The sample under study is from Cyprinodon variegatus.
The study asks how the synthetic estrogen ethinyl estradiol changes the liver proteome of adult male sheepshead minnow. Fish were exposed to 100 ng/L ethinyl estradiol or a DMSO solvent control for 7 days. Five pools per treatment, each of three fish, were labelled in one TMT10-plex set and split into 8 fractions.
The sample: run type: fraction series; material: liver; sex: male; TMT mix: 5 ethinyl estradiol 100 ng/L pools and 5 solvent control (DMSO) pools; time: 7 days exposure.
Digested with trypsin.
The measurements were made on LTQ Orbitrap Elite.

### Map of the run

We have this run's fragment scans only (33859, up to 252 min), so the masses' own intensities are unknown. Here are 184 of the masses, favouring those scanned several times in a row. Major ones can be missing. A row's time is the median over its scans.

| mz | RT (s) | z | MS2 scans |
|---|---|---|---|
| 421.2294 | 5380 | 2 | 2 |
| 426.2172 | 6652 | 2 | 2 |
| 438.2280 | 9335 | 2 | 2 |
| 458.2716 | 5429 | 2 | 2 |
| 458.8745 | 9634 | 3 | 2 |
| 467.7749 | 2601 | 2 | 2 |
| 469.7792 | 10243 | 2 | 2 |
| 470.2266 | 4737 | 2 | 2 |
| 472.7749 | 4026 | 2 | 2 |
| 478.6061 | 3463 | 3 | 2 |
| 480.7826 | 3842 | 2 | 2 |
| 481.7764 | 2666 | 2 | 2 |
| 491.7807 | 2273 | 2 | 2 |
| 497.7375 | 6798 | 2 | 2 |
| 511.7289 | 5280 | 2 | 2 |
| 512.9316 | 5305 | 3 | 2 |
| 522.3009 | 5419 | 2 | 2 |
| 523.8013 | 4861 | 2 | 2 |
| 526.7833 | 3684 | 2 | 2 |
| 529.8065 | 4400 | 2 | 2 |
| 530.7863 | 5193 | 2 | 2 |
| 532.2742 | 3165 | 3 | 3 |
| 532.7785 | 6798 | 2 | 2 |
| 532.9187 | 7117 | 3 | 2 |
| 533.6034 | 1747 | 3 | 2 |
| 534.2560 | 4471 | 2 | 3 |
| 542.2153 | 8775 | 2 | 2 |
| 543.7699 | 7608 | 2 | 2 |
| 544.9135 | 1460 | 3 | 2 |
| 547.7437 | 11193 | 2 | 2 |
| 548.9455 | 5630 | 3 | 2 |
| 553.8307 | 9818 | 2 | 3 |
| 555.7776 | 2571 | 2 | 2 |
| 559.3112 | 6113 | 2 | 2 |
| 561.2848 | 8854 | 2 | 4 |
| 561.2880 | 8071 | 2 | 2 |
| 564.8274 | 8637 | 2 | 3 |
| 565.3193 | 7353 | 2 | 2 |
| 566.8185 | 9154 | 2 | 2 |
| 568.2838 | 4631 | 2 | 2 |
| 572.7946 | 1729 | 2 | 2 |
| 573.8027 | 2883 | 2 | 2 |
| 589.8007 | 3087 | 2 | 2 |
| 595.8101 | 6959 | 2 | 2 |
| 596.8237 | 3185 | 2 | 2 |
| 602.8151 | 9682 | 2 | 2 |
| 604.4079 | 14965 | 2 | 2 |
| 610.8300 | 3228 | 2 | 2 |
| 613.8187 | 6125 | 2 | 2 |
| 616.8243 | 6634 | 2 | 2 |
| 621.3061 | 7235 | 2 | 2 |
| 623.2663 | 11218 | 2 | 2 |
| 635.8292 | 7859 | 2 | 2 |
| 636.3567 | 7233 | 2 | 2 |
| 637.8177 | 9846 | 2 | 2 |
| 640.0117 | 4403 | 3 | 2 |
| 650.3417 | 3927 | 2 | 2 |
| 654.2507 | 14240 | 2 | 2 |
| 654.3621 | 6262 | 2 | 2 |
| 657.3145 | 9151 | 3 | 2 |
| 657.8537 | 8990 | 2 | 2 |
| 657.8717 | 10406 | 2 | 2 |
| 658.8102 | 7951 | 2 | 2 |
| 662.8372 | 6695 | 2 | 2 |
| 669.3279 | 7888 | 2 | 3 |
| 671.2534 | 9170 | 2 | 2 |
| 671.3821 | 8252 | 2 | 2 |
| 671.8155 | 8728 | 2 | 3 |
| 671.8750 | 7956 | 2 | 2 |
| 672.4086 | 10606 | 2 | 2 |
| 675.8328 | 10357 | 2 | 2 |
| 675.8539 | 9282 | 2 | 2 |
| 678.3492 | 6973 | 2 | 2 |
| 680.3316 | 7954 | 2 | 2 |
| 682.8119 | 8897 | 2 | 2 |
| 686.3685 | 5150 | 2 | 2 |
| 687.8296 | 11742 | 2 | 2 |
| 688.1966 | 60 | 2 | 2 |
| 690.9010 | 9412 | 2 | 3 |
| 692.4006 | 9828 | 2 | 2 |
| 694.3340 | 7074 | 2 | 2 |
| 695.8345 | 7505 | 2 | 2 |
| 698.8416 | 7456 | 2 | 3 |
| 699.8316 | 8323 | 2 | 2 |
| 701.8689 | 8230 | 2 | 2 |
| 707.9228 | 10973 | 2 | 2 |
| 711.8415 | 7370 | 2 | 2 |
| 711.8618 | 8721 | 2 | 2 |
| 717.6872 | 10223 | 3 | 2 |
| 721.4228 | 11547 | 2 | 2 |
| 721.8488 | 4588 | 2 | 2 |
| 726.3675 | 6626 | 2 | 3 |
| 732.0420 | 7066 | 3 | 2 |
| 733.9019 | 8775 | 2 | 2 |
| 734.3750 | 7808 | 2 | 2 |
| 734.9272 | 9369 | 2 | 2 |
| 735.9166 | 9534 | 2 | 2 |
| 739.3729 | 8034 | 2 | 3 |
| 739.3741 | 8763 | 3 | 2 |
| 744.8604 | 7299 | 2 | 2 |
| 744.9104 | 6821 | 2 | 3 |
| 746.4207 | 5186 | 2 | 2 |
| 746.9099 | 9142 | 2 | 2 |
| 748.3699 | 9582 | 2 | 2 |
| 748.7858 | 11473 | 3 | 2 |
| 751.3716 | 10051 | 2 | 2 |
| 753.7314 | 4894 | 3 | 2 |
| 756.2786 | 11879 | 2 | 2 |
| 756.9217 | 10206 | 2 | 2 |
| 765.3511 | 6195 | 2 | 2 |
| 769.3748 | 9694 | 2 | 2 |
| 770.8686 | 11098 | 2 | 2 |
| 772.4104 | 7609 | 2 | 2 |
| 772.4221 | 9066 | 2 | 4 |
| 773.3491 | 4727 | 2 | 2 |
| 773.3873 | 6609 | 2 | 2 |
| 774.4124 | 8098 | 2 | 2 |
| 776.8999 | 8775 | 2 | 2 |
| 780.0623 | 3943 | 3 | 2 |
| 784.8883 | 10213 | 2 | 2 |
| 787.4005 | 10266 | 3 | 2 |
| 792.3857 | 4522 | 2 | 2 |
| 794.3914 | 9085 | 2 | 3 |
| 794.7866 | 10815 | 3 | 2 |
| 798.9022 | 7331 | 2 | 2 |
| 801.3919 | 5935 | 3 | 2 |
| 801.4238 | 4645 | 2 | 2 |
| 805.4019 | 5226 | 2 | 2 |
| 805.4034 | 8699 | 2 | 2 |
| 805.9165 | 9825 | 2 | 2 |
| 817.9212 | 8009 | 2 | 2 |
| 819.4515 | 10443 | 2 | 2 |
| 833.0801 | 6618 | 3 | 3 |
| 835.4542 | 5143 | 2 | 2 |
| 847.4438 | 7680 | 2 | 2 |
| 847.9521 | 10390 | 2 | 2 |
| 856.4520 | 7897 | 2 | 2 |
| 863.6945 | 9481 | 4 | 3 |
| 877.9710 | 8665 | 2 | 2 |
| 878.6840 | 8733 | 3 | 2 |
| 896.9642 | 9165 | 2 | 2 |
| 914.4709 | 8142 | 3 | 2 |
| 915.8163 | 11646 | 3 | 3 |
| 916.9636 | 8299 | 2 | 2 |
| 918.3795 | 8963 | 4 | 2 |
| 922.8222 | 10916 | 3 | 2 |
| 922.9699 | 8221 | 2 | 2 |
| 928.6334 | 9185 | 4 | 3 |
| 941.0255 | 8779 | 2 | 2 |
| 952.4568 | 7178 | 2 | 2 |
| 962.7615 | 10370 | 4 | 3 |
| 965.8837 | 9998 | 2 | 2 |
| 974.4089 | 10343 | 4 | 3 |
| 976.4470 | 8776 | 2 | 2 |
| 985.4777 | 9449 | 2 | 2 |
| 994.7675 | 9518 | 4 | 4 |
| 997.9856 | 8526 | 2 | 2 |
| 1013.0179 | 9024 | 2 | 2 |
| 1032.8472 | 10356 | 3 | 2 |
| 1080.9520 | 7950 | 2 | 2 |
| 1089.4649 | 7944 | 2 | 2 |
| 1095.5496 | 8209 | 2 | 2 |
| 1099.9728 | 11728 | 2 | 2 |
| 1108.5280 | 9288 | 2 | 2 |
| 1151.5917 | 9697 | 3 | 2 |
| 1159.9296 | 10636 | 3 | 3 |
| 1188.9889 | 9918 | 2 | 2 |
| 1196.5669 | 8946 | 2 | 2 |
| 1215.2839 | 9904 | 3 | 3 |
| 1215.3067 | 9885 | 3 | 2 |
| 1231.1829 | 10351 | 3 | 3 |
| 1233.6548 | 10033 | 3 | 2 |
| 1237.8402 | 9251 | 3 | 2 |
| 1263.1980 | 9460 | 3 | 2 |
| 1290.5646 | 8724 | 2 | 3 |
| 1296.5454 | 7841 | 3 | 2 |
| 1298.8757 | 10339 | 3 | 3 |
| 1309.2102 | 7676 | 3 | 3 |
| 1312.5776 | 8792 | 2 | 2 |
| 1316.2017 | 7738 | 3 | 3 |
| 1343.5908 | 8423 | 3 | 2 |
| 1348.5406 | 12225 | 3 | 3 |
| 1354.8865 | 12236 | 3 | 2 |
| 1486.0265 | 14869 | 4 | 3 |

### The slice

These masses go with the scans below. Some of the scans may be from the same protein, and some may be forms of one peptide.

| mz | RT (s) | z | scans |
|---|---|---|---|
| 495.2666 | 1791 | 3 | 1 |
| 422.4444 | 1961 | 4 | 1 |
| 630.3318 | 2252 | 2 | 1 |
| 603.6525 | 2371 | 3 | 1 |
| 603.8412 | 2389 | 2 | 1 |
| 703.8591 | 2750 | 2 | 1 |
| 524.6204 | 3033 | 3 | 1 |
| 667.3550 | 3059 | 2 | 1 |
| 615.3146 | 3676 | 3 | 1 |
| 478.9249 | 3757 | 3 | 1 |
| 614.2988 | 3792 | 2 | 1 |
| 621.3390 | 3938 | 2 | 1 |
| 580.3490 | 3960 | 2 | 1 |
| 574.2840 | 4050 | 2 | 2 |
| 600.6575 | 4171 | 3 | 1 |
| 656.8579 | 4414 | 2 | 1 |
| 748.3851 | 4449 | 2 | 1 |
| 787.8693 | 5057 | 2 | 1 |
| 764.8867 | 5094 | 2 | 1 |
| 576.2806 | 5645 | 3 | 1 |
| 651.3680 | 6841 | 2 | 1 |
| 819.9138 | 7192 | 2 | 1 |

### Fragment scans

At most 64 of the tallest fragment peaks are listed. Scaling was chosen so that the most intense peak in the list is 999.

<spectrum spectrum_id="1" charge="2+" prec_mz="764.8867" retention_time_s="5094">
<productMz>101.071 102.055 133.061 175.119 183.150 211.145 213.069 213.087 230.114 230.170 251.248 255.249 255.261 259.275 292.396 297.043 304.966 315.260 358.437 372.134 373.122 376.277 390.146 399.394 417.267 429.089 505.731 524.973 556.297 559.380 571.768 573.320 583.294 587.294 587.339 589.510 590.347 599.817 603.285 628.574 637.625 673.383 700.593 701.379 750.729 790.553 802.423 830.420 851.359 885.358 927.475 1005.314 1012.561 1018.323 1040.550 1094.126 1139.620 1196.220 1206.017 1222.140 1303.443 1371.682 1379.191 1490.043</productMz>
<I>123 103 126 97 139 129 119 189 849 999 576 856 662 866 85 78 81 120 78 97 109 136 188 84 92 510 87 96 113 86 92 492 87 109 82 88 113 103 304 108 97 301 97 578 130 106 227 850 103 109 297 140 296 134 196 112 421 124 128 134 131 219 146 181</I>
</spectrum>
Peak assignments:
101.071,immonium Q
102.055,immonium E
133.061,y1
213.087,y2-NH3
230.114,y2
230.170,intact tag
372.134,y3-H2O
373.122,y3-NH3
390.146,y3
417.267,a2
556.297,b3-NH3
573.320,b3
673.383,a4
701.379,b4
802.423,a5
830.420,b5
927.475,b6
1012.561,a7
1040.550,b7
1139.620,b8
Best candidate: [+229.1629]-SQQQEPLVC[+57.0215]PN
Confidence: 0.99

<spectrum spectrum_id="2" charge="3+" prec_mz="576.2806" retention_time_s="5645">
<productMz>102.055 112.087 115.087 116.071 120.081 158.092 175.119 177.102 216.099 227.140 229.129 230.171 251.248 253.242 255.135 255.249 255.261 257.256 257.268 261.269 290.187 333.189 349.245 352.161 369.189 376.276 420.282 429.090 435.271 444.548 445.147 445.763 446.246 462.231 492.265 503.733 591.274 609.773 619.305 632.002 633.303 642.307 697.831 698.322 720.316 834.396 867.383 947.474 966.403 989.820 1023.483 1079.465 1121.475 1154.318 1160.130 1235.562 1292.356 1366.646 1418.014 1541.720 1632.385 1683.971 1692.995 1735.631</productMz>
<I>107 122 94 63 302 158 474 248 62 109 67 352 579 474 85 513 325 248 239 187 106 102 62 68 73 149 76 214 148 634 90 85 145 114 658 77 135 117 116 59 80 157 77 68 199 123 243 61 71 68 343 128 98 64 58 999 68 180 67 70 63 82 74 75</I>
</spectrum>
Peak assignments:
102.055,immonium E
112.087,immonium R-NH3
120.081,immonium F
158.092,y1-NH3
175.119,y1
229.129,y2-NH3
230.171,intact tag
333.189,y3
349.245,a1
369.189,PDR internal
462.231,y4
492.265,b2
503.733,y8-NH3²⁺
591.274,y5
609.773,y10-NH3²⁺
633.303,b8²⁺
697.831,b9²⁺
720.316,y6
867.383,y7
1023.483,y8
1235.562,y10
Best candidate: [+229.1629]-FDPDRFEEESAR
Confidence: 0.99
From: Cytochrome P450, family 20, subfamily A, polypeptide 1 (A0A3Q2E9J9)

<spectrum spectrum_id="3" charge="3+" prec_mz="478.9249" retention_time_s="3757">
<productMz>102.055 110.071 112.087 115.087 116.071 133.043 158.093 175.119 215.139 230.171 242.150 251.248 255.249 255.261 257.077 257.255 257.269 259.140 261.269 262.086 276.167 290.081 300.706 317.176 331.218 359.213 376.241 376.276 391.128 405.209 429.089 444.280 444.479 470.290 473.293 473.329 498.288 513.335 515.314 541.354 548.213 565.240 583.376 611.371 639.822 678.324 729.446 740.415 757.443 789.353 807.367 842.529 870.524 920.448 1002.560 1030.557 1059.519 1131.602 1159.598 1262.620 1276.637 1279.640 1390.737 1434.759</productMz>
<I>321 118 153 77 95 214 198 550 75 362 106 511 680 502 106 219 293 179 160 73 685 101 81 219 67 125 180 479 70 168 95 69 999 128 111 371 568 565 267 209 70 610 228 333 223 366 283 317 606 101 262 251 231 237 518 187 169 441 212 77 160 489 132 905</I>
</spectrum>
Peak assignments:
102.055,immonium E
112.087,immonium R-NH3
133.043,immonium C(cam)
158.093,y1-NH3
175.119,y1
230.171,intact tag
259.140,y2-NH3
276.167,y2
331.218,a1
359.213,b1
391.128,C[+57.0215]ET internal
405.209,y3
498.288,b2-NH3
515.314,b2
548.213,y4-NH3
565.240,y4
611.371,b3-NH3
678.324,y5
729.446,a4
740.415,b4-NH3
757.443,b4
789.353,y6-H2O
807.367,y6
842.529,a5
870.524,b5
920.448,y7
1002.560,a6
1030.557,b6
1059.519,y8-NH3
1131.602,a7
1159.598,b7
1434.759,precursor
Best candidate: [+229.1629]-ERLELC[+57.0215]ETR
Confidence: 0.99
From: Cytochrome b-c1 complex subunit 6 (A0A3Q2CB83)

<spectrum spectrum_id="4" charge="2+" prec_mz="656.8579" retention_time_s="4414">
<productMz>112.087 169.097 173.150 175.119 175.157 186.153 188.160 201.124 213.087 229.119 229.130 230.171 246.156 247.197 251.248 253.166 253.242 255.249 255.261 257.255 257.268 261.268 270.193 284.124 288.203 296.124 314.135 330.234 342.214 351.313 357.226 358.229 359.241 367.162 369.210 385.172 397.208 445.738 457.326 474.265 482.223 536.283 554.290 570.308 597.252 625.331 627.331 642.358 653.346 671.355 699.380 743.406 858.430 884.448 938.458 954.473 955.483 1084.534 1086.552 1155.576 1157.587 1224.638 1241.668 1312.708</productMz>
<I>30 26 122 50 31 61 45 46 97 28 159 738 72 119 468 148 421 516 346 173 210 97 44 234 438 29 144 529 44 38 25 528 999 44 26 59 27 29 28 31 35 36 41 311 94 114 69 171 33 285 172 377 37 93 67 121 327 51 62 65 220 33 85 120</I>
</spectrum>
Peak assignments:
112.087,immonium R-NH3
169.097,PA internal
201.124,DL-CO internal
213.087,PD internal
229.119,DL internal
229.130,y2-NH3
230.171,intact tag
246.156,y2
270.193,LR internal
284.124,PAD internal
296.124,PDT-H2O internal
314.135,PDT internal
330.234,a1
342.214,y3-NH3
358.229,b1
359.241,y3
385.172,DTPA internal
397.208,PADL internal
474.265,y4
482.223,PDTPA internal
570.308,b3
597.252,PDTPAD internal
625.331,y6-NH3
642.358,y6
653.346,b4-H2O
671.355,b4
743.406,y7
858.430,y8
938.458,y9-NH3
954.473,b7
955.483,y9
1312.708,precursor
Best candidate: [+229.1629]-QPDTPADLRA
Confidence: 0.99
From: Maleylacetoacetate isomerase (A0A3Q2EJS9)

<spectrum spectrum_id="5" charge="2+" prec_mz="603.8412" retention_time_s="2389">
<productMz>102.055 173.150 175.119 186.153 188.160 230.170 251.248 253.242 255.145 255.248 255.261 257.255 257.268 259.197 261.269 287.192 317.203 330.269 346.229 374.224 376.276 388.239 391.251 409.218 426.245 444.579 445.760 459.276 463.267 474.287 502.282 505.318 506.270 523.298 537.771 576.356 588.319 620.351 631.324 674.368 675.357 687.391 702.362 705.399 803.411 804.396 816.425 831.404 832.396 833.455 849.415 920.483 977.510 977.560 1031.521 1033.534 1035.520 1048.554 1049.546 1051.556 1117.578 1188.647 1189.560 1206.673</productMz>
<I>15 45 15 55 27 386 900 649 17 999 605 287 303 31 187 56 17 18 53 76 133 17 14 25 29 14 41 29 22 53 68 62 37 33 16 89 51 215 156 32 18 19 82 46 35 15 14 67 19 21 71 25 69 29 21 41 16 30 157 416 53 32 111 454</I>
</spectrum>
Peak assignments:
102.055,immonium E
230.170,intact tag
259.197,a1
287.192,b1
346.229,a2
374.224,b2
376.276,y1
474.287,a3
502.282,b3
505.318,y2
576.356,y3
631.324,b4
674.368,a5
687.391,y4-H2O
702.362,b5
705.399,y4
803.411,a6
816.425,y5-NH3
831.404,b6
833.455,y5
920.483,y6
1206.673,precursor
Best candidate: [+229.1629]-GSQEAEK[+229.1629]
Confidence: 0.90
From: Fibrinogen beta chain (A0A3Q2G4W3)
Probably co-isolated: [+229.1629]-SAAESEGGRDPPPGPR/3 at m/z 603.64, with y1 175.119, b2 388.239, y4 426.245, b3 459.276, y5 523.298, b4 588.319, y6 620.351, b6 804.396, b10 1189.560

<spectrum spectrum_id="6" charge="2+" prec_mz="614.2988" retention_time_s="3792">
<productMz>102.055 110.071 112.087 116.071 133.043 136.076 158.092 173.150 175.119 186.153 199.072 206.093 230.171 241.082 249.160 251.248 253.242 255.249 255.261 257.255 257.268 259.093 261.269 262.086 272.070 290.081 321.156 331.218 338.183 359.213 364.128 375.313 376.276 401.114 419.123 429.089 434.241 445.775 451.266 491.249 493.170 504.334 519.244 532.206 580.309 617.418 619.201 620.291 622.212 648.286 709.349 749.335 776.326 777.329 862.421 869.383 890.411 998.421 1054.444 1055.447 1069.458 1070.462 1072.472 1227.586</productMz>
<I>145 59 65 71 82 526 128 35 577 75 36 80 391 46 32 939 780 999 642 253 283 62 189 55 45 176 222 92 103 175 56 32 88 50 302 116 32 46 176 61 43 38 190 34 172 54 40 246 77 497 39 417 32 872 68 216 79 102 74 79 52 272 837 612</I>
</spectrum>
Peak assignments:
102.055,immonium E
112.087,immonium R-NH3
133.043,immonium C(cam)
136.076,immonium Y
158.092,y1-NH3
175.119,y1
230.171,intact tag
321.156,y2-NH3
331.218,a1
338.183,y2
359.213,b1
401.114,C[+57.0215]EE-H2O internal
419.123,C[+57.0215]EE internal
434.241,y3-NH3
451.266,y3
491.249,a2
519.244,b2
532.206,C[+57.0215]EEI internal
580.309,y4
620.291,a3
648.286,b3
709.349,y5
749.335,a4
777.329,b4
862.421,a5
869.383,y6
890.411,b5
1227.586,precursor
Best candidate: [+229.1629]-EC[+57.0215]EEIYR
Confidence: 0.99
From: Fibrinogen beta chain (A0A3Q2G4W3)

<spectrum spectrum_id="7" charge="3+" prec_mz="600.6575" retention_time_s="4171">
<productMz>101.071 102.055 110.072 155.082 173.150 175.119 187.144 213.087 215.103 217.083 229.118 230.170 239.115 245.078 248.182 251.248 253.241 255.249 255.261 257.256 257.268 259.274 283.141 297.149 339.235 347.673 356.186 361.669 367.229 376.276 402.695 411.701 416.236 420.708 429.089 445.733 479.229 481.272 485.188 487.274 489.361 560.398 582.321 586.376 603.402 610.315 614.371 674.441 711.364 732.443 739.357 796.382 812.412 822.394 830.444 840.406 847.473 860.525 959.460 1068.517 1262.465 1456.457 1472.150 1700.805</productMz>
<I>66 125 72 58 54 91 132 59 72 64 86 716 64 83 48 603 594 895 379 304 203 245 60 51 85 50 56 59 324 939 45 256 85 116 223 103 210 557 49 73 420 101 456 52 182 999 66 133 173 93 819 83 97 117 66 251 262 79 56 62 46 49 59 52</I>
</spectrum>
Peak assignments:
102.055,immonium E
110.072,immonium H
217.083,DE-CO internal
229.118,ID internal
230.170,intact tag
245.078,DE internal
297.149,b3-NH3²⁺
339.235,a1
361.669,b4-NH3²⁺
367.229,b1
376.276,y1
411.701,b5-H2O²⁺
420.708,b5²⁺
481.272,b2
489.361,y2
582.321,a3
586.376,y3-NH3
603.402,y3
610.315,b3
711.364,a4
732.443,y4
739.357,b4
812.412,a5
822.394,b5-H2O
830.444,y5-NH3
840.406,b5
847.473,y5
1068.517,b7
Best candidate: [+229.1629]-HNEETIDENLK[+229.1629]
Confidence: 0.99
From: ATP binding cassette subfamily C member 2 (A0A3Q2CAE9)

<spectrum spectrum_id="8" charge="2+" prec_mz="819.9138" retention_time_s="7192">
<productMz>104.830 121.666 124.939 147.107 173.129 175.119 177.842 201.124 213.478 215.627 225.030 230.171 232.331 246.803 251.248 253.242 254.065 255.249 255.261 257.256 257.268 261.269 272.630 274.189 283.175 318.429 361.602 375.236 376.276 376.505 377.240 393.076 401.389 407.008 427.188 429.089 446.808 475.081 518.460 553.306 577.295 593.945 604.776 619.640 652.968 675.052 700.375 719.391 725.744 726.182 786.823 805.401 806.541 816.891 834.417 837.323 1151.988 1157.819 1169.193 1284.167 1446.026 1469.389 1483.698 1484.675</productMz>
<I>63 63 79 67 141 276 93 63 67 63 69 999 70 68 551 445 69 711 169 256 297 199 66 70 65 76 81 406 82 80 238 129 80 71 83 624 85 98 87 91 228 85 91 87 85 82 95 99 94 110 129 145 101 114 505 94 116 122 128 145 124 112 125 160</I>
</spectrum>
Peak assignments:
175.119,y1
230.171,intact tag
274.189,y2
375.236,y3
377.240,b1
577.295,y5
719.391,b5
805.401,y7
834.417,b6
Best candidate: [+229.1629]-FLGGDDLDSDTVR
Confidence: 0.95
From: ATP binding cassette subfamily C member 2 (A0A3Q2CAE9)

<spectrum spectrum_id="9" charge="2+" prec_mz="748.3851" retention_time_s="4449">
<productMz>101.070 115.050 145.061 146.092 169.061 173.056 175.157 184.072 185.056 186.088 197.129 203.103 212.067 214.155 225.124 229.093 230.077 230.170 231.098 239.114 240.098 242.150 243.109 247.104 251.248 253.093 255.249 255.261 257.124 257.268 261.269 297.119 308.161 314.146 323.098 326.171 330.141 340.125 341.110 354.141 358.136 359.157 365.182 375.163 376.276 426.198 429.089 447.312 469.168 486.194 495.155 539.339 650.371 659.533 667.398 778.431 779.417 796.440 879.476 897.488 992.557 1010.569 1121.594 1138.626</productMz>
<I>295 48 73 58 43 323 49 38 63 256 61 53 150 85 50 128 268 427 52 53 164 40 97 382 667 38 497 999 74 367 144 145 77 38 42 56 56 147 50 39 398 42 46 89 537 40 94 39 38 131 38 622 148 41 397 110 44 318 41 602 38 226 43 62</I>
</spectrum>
Peak assignments:
101.070,immonium Q
115.050,GG internal
145.061,a2
173.056,b2
186.088,GQ internal
203.103,TE-CO internal
212.067,b3-H2O
214.155,QL-CO internal
230.077,b3
230.170,intact tag
231.098,TE internal
242.150,QL internal
243.109,GGQ internal
257.124,QQ internal
314.146,GQQ internal
330.141,a4
340.125,b4-H2O
341.110,b4-NH3
358.136,b4
359.157,TEQ internal
376.276,y1
469.168,b5-NH3
486.194,b5
539.339,y2
650.371,y3-NH3
667.398,y3
778.431,y4-H2O
779.417,y4-NH3
796.440,y4
879.476,y5-H2O
897.488,y5
992.557,y6-H2O
1010.569,y6
1138.626,y7
Best candidate: DGGQQLTEQYK[+229.1629]
Confidence: 0.99
From: Maleylacetoacetate isomerase (A0A3Q2EJS9)

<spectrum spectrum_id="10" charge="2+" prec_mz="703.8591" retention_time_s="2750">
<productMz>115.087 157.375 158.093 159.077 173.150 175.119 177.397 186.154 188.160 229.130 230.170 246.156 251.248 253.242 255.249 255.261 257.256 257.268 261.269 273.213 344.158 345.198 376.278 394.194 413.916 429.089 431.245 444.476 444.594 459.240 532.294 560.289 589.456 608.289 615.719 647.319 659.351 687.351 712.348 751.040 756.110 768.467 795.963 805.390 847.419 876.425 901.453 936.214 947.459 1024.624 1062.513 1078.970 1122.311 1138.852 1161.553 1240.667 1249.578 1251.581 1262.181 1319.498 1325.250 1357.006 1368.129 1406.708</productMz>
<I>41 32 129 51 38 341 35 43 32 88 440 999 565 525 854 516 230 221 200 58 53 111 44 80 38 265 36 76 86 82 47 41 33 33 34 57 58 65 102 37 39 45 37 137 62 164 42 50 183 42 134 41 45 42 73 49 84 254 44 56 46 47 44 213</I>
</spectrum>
Peak assignments:
158.093,y1-NH3
175.119,y1
229.130,y2-NH3
230.170,intact tag
246.156,y2
344.158,y3-NH3
345.198,b1
431.245,a2
459.240,b2
532.294,a3
560.289,b3
647.319,b4
659.351,y7
805.390,b6
847.419,y9
876.425,b7
947.459,b8
1062.513,y11
1161.553,b10
1406.708,precursor
Best candidate: [+229.1629]-N[+0.9840]NTSTGAAVDAR
Confidence: 0.99
From: Fibrinogen beta chain (A0A3Q2G4W3)

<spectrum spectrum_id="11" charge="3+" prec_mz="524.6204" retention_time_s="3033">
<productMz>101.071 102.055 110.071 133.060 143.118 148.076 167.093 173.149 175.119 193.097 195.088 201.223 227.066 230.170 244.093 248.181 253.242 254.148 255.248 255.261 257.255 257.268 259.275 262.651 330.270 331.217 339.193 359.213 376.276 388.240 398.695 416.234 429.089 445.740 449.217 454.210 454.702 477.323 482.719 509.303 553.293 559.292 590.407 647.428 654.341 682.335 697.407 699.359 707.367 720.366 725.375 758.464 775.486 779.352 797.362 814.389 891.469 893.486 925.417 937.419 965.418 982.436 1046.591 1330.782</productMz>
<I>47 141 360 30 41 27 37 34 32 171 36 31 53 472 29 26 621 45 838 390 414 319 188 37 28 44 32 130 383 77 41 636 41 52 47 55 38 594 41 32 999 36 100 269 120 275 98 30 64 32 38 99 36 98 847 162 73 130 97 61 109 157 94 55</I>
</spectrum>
Peak assignments:
101.071,immonium Q
102.055,immonium E
110.071,immonium H
167.093,GH-CO internal
195.088,GH internal
230.170,intact tag
244.093,DQ internal
331.217,a1
359.213,b1
376.276,y1
416.234,b2
454.210,b6-H2O²⁺
454.702,b6-NH3²⁺
477.323,y2
482.719,b7-H2O²⁺
553.293,b3
590.407,y3
647.428,y4
654.341,a4
682.335,b4
758.464,y5-NH3
775.486,y5
779.352,b5-H2O
797.362,b5
925.417,b6
965.418,b7-NH3
982.436,b7
Best candidate: [+229.1629]-EGHEDQGLTK[+229.1629]
Confidence: 0.99
From: Polypyrimidine tract-binding protein 1 (A0A3Q2GK02)

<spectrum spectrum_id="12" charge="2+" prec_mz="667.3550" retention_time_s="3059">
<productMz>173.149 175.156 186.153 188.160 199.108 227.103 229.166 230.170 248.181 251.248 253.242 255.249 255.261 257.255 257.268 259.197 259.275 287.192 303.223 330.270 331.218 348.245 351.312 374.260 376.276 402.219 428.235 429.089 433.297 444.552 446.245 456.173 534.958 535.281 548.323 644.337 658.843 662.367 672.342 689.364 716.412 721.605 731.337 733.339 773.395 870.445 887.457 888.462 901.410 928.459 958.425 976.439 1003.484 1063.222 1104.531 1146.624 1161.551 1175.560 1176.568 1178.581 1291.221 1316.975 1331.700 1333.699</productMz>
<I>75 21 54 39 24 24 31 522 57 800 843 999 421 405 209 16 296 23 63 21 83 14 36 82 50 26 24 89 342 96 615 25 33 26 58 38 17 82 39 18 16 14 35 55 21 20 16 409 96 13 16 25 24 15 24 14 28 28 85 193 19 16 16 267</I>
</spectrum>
Peak assignments:
230.170,intact tag
303.223,a1
331.218,b1
376.276,y1
428.235,b2-H2O
433.297,y2
446.245,b2
456.173,DPEN internal
548.323,y3
658.843,precursor-NH3²⁺
662.367,y4
672.342,b4
773.395,y5-H2O
870.445,y6-H2O
888.462,y6
901.410,b6
958.425,b7
1003.484,y7
1333.699,precursor
Best candidate: [+229.1629]-TDPENDGK[+229.1629]
Confidence: 0.99
From: STEAP family member 4 (A0A3Q2FQP2)

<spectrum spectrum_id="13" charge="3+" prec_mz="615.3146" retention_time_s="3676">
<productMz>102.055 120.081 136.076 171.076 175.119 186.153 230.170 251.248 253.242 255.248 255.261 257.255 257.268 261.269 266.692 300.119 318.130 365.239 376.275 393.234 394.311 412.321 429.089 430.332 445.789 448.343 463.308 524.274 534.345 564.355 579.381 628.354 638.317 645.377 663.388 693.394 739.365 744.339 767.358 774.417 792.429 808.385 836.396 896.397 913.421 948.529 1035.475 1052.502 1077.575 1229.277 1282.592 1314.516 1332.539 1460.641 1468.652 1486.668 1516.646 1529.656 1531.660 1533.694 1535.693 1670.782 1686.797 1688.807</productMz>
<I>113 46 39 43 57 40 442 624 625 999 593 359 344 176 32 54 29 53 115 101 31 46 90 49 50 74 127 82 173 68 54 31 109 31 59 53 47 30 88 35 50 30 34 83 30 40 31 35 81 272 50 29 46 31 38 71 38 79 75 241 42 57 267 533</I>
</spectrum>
Peak assignments:
102.055,immonium E
136.076,immonium Y
230.170,intact tag
365.239,a1
376.275,y1
393.234,b1
463.308,y2
524.274,b2
534.345,y3
638.317,b3
645.377,y4-H2O
663.388,y4
739.365,a4
767.358,b4
774.417,y5-H2O
792.429,y5
896.397,b5
948.529,y6
1035.475,b6-NH3
1052.502,b6
1077.575,y7
1468.652,b10
Best candidate: [+229.1629]-YMNEEREEASK[+229.1629]
Confidence: 0.99
From: All-trans-retinol 13,14-reductase (A0A3Q2CY84)

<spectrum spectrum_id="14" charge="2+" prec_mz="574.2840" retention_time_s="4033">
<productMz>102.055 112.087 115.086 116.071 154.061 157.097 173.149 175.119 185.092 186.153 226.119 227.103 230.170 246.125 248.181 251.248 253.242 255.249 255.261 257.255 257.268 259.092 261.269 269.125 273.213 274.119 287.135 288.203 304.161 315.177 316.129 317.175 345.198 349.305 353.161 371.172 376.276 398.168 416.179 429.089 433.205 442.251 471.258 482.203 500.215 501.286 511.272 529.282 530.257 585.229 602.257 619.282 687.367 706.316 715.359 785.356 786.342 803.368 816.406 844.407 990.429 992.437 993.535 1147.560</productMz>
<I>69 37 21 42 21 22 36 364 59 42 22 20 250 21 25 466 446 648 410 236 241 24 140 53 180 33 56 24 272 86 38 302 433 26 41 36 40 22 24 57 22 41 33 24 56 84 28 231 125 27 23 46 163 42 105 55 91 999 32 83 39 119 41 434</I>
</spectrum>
Peak assignments:
102.055,immonium E
112.087,immonium R-NH3
175.119,y1
230.170,intact tag
287.135,y2-NH3
304.161,y2
345.198,b1
353.161,PSW-H2O internal
371.172,PSW internal
416.179,y3-NH3
433.205,y3
442.251,b2
500.215,PSWE internal
501.286,a3
511.272,b3-H2O
529.282,b3
602.257,y4-NH3
619.282,y4
687.367,a4
706.316,y5
715.359,b4
785.356,y6-H2O
786.342,y6-NH3
803.368,y6
816.406,a5
844.407,b5
1147.560,precursor
Best candidate: [+229.1629]-DPSWEER
Confidence: 0.99
From: All-trans-retinol 13,14-reductase (A0A3Q2CY84)

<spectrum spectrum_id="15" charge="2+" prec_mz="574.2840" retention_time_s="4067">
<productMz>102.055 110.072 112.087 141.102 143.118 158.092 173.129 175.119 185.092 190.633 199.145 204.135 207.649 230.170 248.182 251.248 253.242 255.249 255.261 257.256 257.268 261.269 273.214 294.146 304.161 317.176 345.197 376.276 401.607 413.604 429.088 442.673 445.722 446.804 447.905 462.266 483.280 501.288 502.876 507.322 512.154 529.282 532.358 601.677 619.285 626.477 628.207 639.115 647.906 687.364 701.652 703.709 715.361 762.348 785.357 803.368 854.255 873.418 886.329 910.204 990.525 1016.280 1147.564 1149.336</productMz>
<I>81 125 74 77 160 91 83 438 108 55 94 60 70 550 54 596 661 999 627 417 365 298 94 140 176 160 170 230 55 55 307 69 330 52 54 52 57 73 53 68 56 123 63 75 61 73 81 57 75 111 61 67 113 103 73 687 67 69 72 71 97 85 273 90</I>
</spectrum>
The same precursor as scan 14. The peaks in common include that scan's b1, b3, b4, y1, y2, y4 and y6.
Peak assignments:
102.055,immonium E
112.087,immonium R-NH3
158.092,y1-NH3
175.119,y1
230.170,intact tag
304.161,y2
345.197,b1
501.288,a3
529.282,b3
619.285,y4
687.364,a4
715.361,b4
785.357,y6-H2O
803.368,y6
1147.564,precursor
Best candidate: [+229.1629]-DPSWEER
Confidence: 0.90
From: All-trans-retinol 13,14-reductase (A0A3Q2CY84)

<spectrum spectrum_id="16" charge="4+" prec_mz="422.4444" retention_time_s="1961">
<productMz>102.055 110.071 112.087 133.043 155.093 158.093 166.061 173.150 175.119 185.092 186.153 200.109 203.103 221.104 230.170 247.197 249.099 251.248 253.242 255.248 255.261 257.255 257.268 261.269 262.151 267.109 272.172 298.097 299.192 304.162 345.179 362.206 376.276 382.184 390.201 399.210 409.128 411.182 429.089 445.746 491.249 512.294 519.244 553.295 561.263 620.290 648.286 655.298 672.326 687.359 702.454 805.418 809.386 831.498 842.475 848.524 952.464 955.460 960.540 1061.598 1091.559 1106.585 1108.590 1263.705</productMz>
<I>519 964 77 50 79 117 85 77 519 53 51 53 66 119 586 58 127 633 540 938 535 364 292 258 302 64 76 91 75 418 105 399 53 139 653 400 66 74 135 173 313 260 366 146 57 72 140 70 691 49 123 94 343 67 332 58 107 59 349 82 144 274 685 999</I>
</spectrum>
Peak assignments:
102.055,immonium E
110.071,immonium H
112.087,immonium R-NH3
133.043,immonium C(cam)
158.093,y1-NH3
175.119,y1
200.109,y3²⁺
230.170,intact tag
262.151,y2
362.206,a1
382.184,y3-NH3
390.201,b1
399.210,y3
411.182,HC[+57.0215]I internal
491.249,a2
512.294,y4
519.244,b2
620.290,a3
648.286,b3
655.298,y5-NH3
672.326,y5
809.386,y6
Best candidate: [+229.1629]-C[+57.0215]EETEHC[+57.0215]IHSR
Confidence: 0.99
From: Cytochrome b-c1 complex subunit 6 (A0A3Q2CB83)

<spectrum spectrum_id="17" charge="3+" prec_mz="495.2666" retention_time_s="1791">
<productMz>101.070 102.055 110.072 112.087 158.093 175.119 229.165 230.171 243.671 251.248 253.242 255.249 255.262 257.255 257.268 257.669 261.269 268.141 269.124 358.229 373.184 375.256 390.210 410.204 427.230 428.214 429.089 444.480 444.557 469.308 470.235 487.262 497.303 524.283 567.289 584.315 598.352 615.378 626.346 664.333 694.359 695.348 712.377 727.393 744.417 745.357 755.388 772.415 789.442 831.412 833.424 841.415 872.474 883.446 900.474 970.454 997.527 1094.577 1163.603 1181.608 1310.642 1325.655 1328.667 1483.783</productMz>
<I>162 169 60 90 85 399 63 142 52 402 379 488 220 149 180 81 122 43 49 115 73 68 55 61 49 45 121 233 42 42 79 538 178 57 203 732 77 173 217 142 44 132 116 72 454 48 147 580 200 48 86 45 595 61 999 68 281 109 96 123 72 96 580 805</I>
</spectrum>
Peak assignments:
101.070,immonium Q
102.055,immonium E
112.087,immonium R-NH3
158.093,y1-NH3
175.119,y1
230.171,intact tag
257.669,b2²⁺
358.229,b1
373.184,y3-NH3
390.210,y3
410.204,QPPS internal
470.235,y4-NH3
487.262,y4
497.303,b2-NH3
567.289,y5-NH3
584.315,y5
615.378,a3
626.346,b3-NH3
694.359,y6-H2O
695.348,y6-NH3
712.377,y6
744.417,a4
755.388,b4-NH3
772.415,b4
841.415,y7
872.474,a5
883.446,b5-NH3
900.474,b5
970.454,y8
997.527,b6
1094.577,b7
1163.603,b8-H2O
1181.608,b8
1483.783,precursor
Best candidate: [+229.1629]-QREEQPPSQR
Confidence: 0.99
From: Thromboxane-A synthase (A0A3Q2CI12)

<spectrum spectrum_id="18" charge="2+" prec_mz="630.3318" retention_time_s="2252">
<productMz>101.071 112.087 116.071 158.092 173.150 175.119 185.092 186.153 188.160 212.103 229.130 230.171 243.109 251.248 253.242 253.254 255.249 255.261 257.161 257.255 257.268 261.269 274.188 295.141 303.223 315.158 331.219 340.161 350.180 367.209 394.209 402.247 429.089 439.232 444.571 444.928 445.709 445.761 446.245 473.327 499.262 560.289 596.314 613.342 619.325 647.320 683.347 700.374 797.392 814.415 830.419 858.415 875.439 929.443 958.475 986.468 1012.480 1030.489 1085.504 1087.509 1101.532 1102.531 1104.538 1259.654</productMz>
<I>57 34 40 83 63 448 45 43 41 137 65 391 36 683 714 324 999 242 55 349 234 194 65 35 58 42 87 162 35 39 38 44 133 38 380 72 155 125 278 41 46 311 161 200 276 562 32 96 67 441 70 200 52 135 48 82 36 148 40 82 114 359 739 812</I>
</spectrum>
Peak assignments:
101.071,immonium Q
112.087,immonium R-NH3
158.092,y1-NH3
175.119,y1
230.171,intact tag
257.161,y2-NH3
274.188,y2
303.223,a1
331.219,b1
340.161,PNQ internal
402.247,y3
439.232,PNQV internal
446.245,b2
499.262,y4-NH3
560.289,b3
596.314,y5-NH3
613.342,y5
619.325,a4
647.320,b4
683.347,y6-NH3
700.374,y6
797.392,y7-NH3
814.415,y7
830.419,a6
858.415,b6
929.443,y8
958.475,a7
986.468,b7
1259.654,precursor
Best candidate: [+229.1629]-TDNSPNQVR
Confidence: 0.99
From: Polypyrimidine tract-binding protein 1 (A0A3Q2GK02)

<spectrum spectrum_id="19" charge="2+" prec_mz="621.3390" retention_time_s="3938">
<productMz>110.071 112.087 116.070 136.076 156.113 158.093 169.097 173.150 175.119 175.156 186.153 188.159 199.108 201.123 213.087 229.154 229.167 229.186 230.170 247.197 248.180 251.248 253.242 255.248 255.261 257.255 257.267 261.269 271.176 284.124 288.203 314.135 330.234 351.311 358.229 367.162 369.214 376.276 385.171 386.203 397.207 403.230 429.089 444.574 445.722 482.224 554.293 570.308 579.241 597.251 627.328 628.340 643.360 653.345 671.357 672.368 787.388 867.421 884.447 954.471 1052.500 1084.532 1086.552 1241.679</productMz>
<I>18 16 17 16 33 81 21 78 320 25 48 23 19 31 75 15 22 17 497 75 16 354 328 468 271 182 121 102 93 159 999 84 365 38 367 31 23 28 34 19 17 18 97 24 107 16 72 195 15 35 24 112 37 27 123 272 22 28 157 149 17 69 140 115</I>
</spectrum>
Against scan 4, this peptide measures about 71.04 Da lighter. Shared peaks include scan 4's b1, b3, b4 and b7. Shifted by that mass: that scan's y2 to 175.119 (y1 here), y3 to 288.203 (y2 here), y4 to 403.230 (y3 here), y7 to 672.368 (y6 here), y8 to 787.388 (y7 here).
Peak assignments:
112.087,immonium R-NH3
158.093,y1-NH3
169.097,PA internal
175.119,y1
199.108,TP internal
213.087,PD internal
230.170,intact tag
271.176,y2-NH3
284.124,PAD internal
288.203,y2
314.135,PDT internal
330.234,a1
358.229,b1
385.171,DTPA internal
386.203,y3-NH3
397.207,PADL internal
403.230,y3
482.224,PDTPA internal
554.293,y5-NH3
570.308,b3
597.251,PDTPAD internal
643.360,a4
653.345,b4-H2O
671.357,b4
672.368,y6
787.388,y7
867.421,y8-NH3
884.447,y8
954.471,b7
Best candidate: [+229.1629]-QPDTPADLR
Confidence: 0.99
From: Maleylacetoacetate isomerase (A0A3Q2EJS9)

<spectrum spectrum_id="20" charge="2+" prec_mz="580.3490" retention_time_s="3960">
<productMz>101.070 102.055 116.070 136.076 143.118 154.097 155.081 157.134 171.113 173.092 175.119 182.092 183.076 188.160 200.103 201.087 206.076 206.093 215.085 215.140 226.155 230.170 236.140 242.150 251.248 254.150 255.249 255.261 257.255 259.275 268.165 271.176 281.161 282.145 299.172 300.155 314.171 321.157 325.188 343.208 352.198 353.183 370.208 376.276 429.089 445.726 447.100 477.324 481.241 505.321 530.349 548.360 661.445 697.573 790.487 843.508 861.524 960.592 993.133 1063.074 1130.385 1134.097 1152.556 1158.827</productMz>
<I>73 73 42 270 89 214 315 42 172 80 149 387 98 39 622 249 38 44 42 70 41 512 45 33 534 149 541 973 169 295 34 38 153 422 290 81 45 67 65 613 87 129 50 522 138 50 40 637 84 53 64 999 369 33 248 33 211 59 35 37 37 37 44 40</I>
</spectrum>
Peak assignments:
101.070,a1
102.055,immonium E
143.118,AV-CO internal
155.081,AT-H2O internal
171.113,AV internal
173.092,AT internal
182.092,b2-H2O
183.076,b2-NH3
200.103,b2
201.087,AE internal
230.170,intact tag
242.150,AVA internal
271.176,a3
281.161,b3-H2O
282.145,b3-NH3
299.172,b3
300.155,VAE internal
314.171,AEI internal
352.198,b4-H2O
353.183,b4-NH3
370.208,b4
376.276,y1
477.324,y2
481.241,b5-H2O
530.349,y3-H2O
548.360,y3
661.445,y4
790.487,y5
843.508,y6-H2O
861.524,y6
960.592,y7
Best candidate: QAVAEIATK[+229.1629]
Confidence: 0.99
From: STEAP family member 4 (A0A3Q2FQP2)

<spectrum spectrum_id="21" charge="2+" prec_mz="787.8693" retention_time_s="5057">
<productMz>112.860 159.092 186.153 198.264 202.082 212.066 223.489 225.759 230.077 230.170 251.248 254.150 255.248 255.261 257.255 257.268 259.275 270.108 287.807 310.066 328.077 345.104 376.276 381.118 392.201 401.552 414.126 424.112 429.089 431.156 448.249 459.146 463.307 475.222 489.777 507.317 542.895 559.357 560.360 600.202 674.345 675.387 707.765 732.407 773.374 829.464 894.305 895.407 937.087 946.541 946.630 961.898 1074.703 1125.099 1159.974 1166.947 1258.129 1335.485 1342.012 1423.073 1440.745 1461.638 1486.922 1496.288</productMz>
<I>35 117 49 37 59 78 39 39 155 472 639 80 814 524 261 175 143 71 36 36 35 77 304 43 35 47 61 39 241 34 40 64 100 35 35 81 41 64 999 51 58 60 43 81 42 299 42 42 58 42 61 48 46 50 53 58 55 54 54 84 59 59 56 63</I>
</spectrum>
Peak assignments:
159.092,immonium W
202.082,a2
212.066,b2-H2O
230.077,b2
230.170,intact tag
270.108,PGD internal
328.077,b3-NH3
345.104,b3
376.276,y1
459.146,b4
463.307,y2
560.360,y3
675.387,y4
732.407,y5
829.464,y6
Best candidate: DNDNWTPGDPSK[+229.1629]
Confidence: 0.99
From: Fibrinogen beta chain (A0A3Q2G4W3)

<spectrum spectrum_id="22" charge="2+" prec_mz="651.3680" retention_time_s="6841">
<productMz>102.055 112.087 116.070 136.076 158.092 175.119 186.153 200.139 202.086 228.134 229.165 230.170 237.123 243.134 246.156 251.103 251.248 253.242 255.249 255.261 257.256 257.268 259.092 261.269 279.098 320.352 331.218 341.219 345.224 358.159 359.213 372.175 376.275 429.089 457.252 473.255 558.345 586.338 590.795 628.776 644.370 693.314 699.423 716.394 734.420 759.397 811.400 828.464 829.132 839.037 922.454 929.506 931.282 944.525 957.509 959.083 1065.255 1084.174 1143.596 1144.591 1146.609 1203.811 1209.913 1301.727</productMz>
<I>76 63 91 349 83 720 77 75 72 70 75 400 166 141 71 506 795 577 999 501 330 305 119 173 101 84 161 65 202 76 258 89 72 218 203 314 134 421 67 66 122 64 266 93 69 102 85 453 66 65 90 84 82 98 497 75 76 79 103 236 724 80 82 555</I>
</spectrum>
Peak assignments:
102.055,immonium E
112.087,immonium R-NH3
158.092,y1-NH3
175.119,y1
230.170,intact tag
246.156,y2
331.218,a1
341.219,NLL internal
345.224,y3
358.159,EEV internal
359.213,b1
372.175,LEE internal
473.255,b2
558.345,a3
586.338,b3
699.423,b4
716.394,y6
828.464,b5
957.509,b6
1301.727,precursor
Best candidate: [+229.1629]-ENLLEEVAR
Confidence: 0.99
From: 4-aminobutyrate aminotransferase (A0A3Q2EGD5)

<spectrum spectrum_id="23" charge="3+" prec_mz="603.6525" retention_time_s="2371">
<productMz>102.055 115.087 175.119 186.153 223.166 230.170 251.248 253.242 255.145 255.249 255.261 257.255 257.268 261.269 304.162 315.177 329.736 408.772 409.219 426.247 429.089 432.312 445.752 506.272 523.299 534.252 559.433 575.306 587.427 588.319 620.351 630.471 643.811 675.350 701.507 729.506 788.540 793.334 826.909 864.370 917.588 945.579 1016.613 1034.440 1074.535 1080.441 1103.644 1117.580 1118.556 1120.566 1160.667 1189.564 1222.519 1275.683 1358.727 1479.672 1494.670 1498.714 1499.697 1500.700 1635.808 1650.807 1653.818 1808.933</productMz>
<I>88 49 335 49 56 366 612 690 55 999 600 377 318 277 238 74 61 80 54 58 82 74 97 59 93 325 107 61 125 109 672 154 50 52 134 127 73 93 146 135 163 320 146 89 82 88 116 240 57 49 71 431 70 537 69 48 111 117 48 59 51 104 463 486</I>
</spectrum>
Peak assignments:
102.055,immonium E
175.119,y1
230.170,intact tag
304.162,y2
329.736,b2²⁺
408.772,b4²⁺
534.252,y4
559.433,a1
587.427,b1
630.471,a2
701.507,a3
729.506,b3
793.334,y7
864.370,y8
917.588,a5
945.579,b5
1016.613,b6
1080.441,y10
1103.644,b7
1160.667,b8
1222.519,y12
1275.683,b9
1358.727,b10-H2O
1808.933,precursor
Best candidate: [+229.1629]-K[+229.1629]AASEASGDTEER
Confidence: 0.99
From: Chromobox protein homolog 1-like (A0A3Q2D1B8)
Probably co-isolated: [+229.1629]-SAAESEGGRDPPPGPR/3 at m/z 603.64, with y4 426.247, y5 523.299, b4 588.319, y6 620.351, b5 675.350, b9 1074.535, b10 1189.564

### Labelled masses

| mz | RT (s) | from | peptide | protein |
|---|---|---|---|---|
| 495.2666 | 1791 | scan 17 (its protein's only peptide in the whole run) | [+229.1629]-QREEQPPSQR | Thromboxane-A synthase (A0A3Q2CI12) (rests on one peptide) |
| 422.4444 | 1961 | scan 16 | [+229.1629]-C[+57.0215]EETEHC[+57.0215]IHSR | Cytochrome b-c1 complex subunit 6 (A0A3Q2CB83) |
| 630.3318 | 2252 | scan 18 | [+229.1629]-TDNSPNQVR | Polypyrimidine tract-binding protein 1 (A0A3Q2GK02) |
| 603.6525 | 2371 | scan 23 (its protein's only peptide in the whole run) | [+229.1629]-K[+229.1629]AASEASGDTEER | Chromobox protein homolog 1-like (A0A3Q2D1B8) (rests on one peptide) |
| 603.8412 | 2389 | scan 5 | [+229.1629]-GSQEAEK[+229.1629] | Fibrinogen beta chain (A0A3Q2G4W3) |
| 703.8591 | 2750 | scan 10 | [+229.1629]-N[+0.9840]NTSTGAAVDAR | Fibrinogen beta chain (A0A3Q2G4W3) |
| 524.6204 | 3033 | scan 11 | [+229.1629]-EGHEDQGLTK[+229.1629] | Polypyrimidine tract-binding protein 1 (A0A3Q2GK02) |
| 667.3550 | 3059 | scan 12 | [+229.1629]-TDPENDGK[+229.1629] | STEAP family member 4 (A0A3Q2FQP2) |
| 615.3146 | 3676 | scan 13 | [+229.1629]-YMNEEREEASK[+229.1629] | All-trans-retinol 13,14-reductase (A0A3Q2CY84) |
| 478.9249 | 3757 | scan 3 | [+229.1629]-ERLELC[+57.0215]ETR | Cytochrome b-c1 complex subunit 6 (A0A3Q2CB83) |
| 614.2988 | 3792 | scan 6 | [+229.1629]-EC[+57.0215]EEIYR | Fibrinogen beta chain (A0A3Q2G4W3) |
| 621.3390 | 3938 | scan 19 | [+229.1629]-QPDTPADLR | Maleylacetoacetate isomerase (A0A3Q2EJS9) |
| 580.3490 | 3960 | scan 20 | QAVAEIATK[+229.1629] | STEAP family member 4 (A0A3Q2FQP2) |
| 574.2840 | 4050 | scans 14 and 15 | [+229.1629]-DPSWEER | All-trans-retinol 13,14-reductase (A0A3Q2CY84) |
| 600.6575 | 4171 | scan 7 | [+229.1629]-HNEETIDENLK[+229.1629] | ATP binding cassette subfamily C member 2 (A0A3Q2CAE9) |
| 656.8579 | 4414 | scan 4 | [+229.1629]-QPDTPADLRA | Maleylacetoacetate isomerase (A0A3Q2EJS9) |
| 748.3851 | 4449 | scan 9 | DGGQQLTEQYK[+229.1629] | Maleylacetoacetate isomerase (A0A3Q2EJS9) |
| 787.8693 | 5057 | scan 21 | DNDNWTPGDPSK[+229.1629] | Fibrinogen beta chain (A0A3Q2G4W3) |
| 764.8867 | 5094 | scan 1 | [+229.1629]-SQQQEPLVC[+57.0215]PN | - |
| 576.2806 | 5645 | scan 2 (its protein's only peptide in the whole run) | [+229.1629]-FDPDRFEEESAR | Cytochrome P450, family 20, subfamily A, polypeptide 1 (A0A3Q2E9J9) (rests on one peptide) |
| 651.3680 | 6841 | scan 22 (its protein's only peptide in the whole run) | [+229.1629]-ENLLEEVAR | 4-aminobutyrate aminotransferase (A0A3Q2EGD5) (rests on one peptide) |
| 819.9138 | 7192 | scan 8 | [+229.1629]-FLGGDDLDSDTVR | ATP binding cassette subfamily C member 2 (A0A3Q2CAE9) |

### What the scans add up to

- Scans 3 and 16: 2 peptides of Cytochrome b-c1 complex subunit 6 (A0A3Q2CB83). These scans cover residues 37-56 of its 91 residues.
- Scans 4, 9 and 19: 3 peptides of Maleylacetoacetate isomerase (A0A3Q2EJS9). These scans cover residues 42-52 and 207-216 of its 216 residues.
- Scans 5, 6, 10 and 21: 4 peptides of Fibrinogen beta chain (A0A3Q2G4W3). These scans cover residues 35-46, 85-91, 245-251 and 415-426 of its 495 residues.
- Scans 7 and 8: 2 peptides of ATP binding cassette subfamily C member 2 (A0A3Q2CAE9). These scans cover residues 644-656 and 1207-1217 of its 1568 residues.
- Scans 11 and 18: 2 peptides of Polypyrimidine tract-binding protein 1 (A0A3Q2GK02). These scans cover residues 152-160 and 465-474 of its 577 residues.
- Scans 12 and 20: 2 peptides of STEAP family member 4 (A0A3Q2FQP2). These scans cover residues 168-176 and 460-467 of its 472 residues.
- Scans 13, 14 and 15: 2 peptides of All-trans-retinol 13,14-reductase (A0A3Q2CY84). These scans cover residues 420-430 and 444-450 of its 611 residues.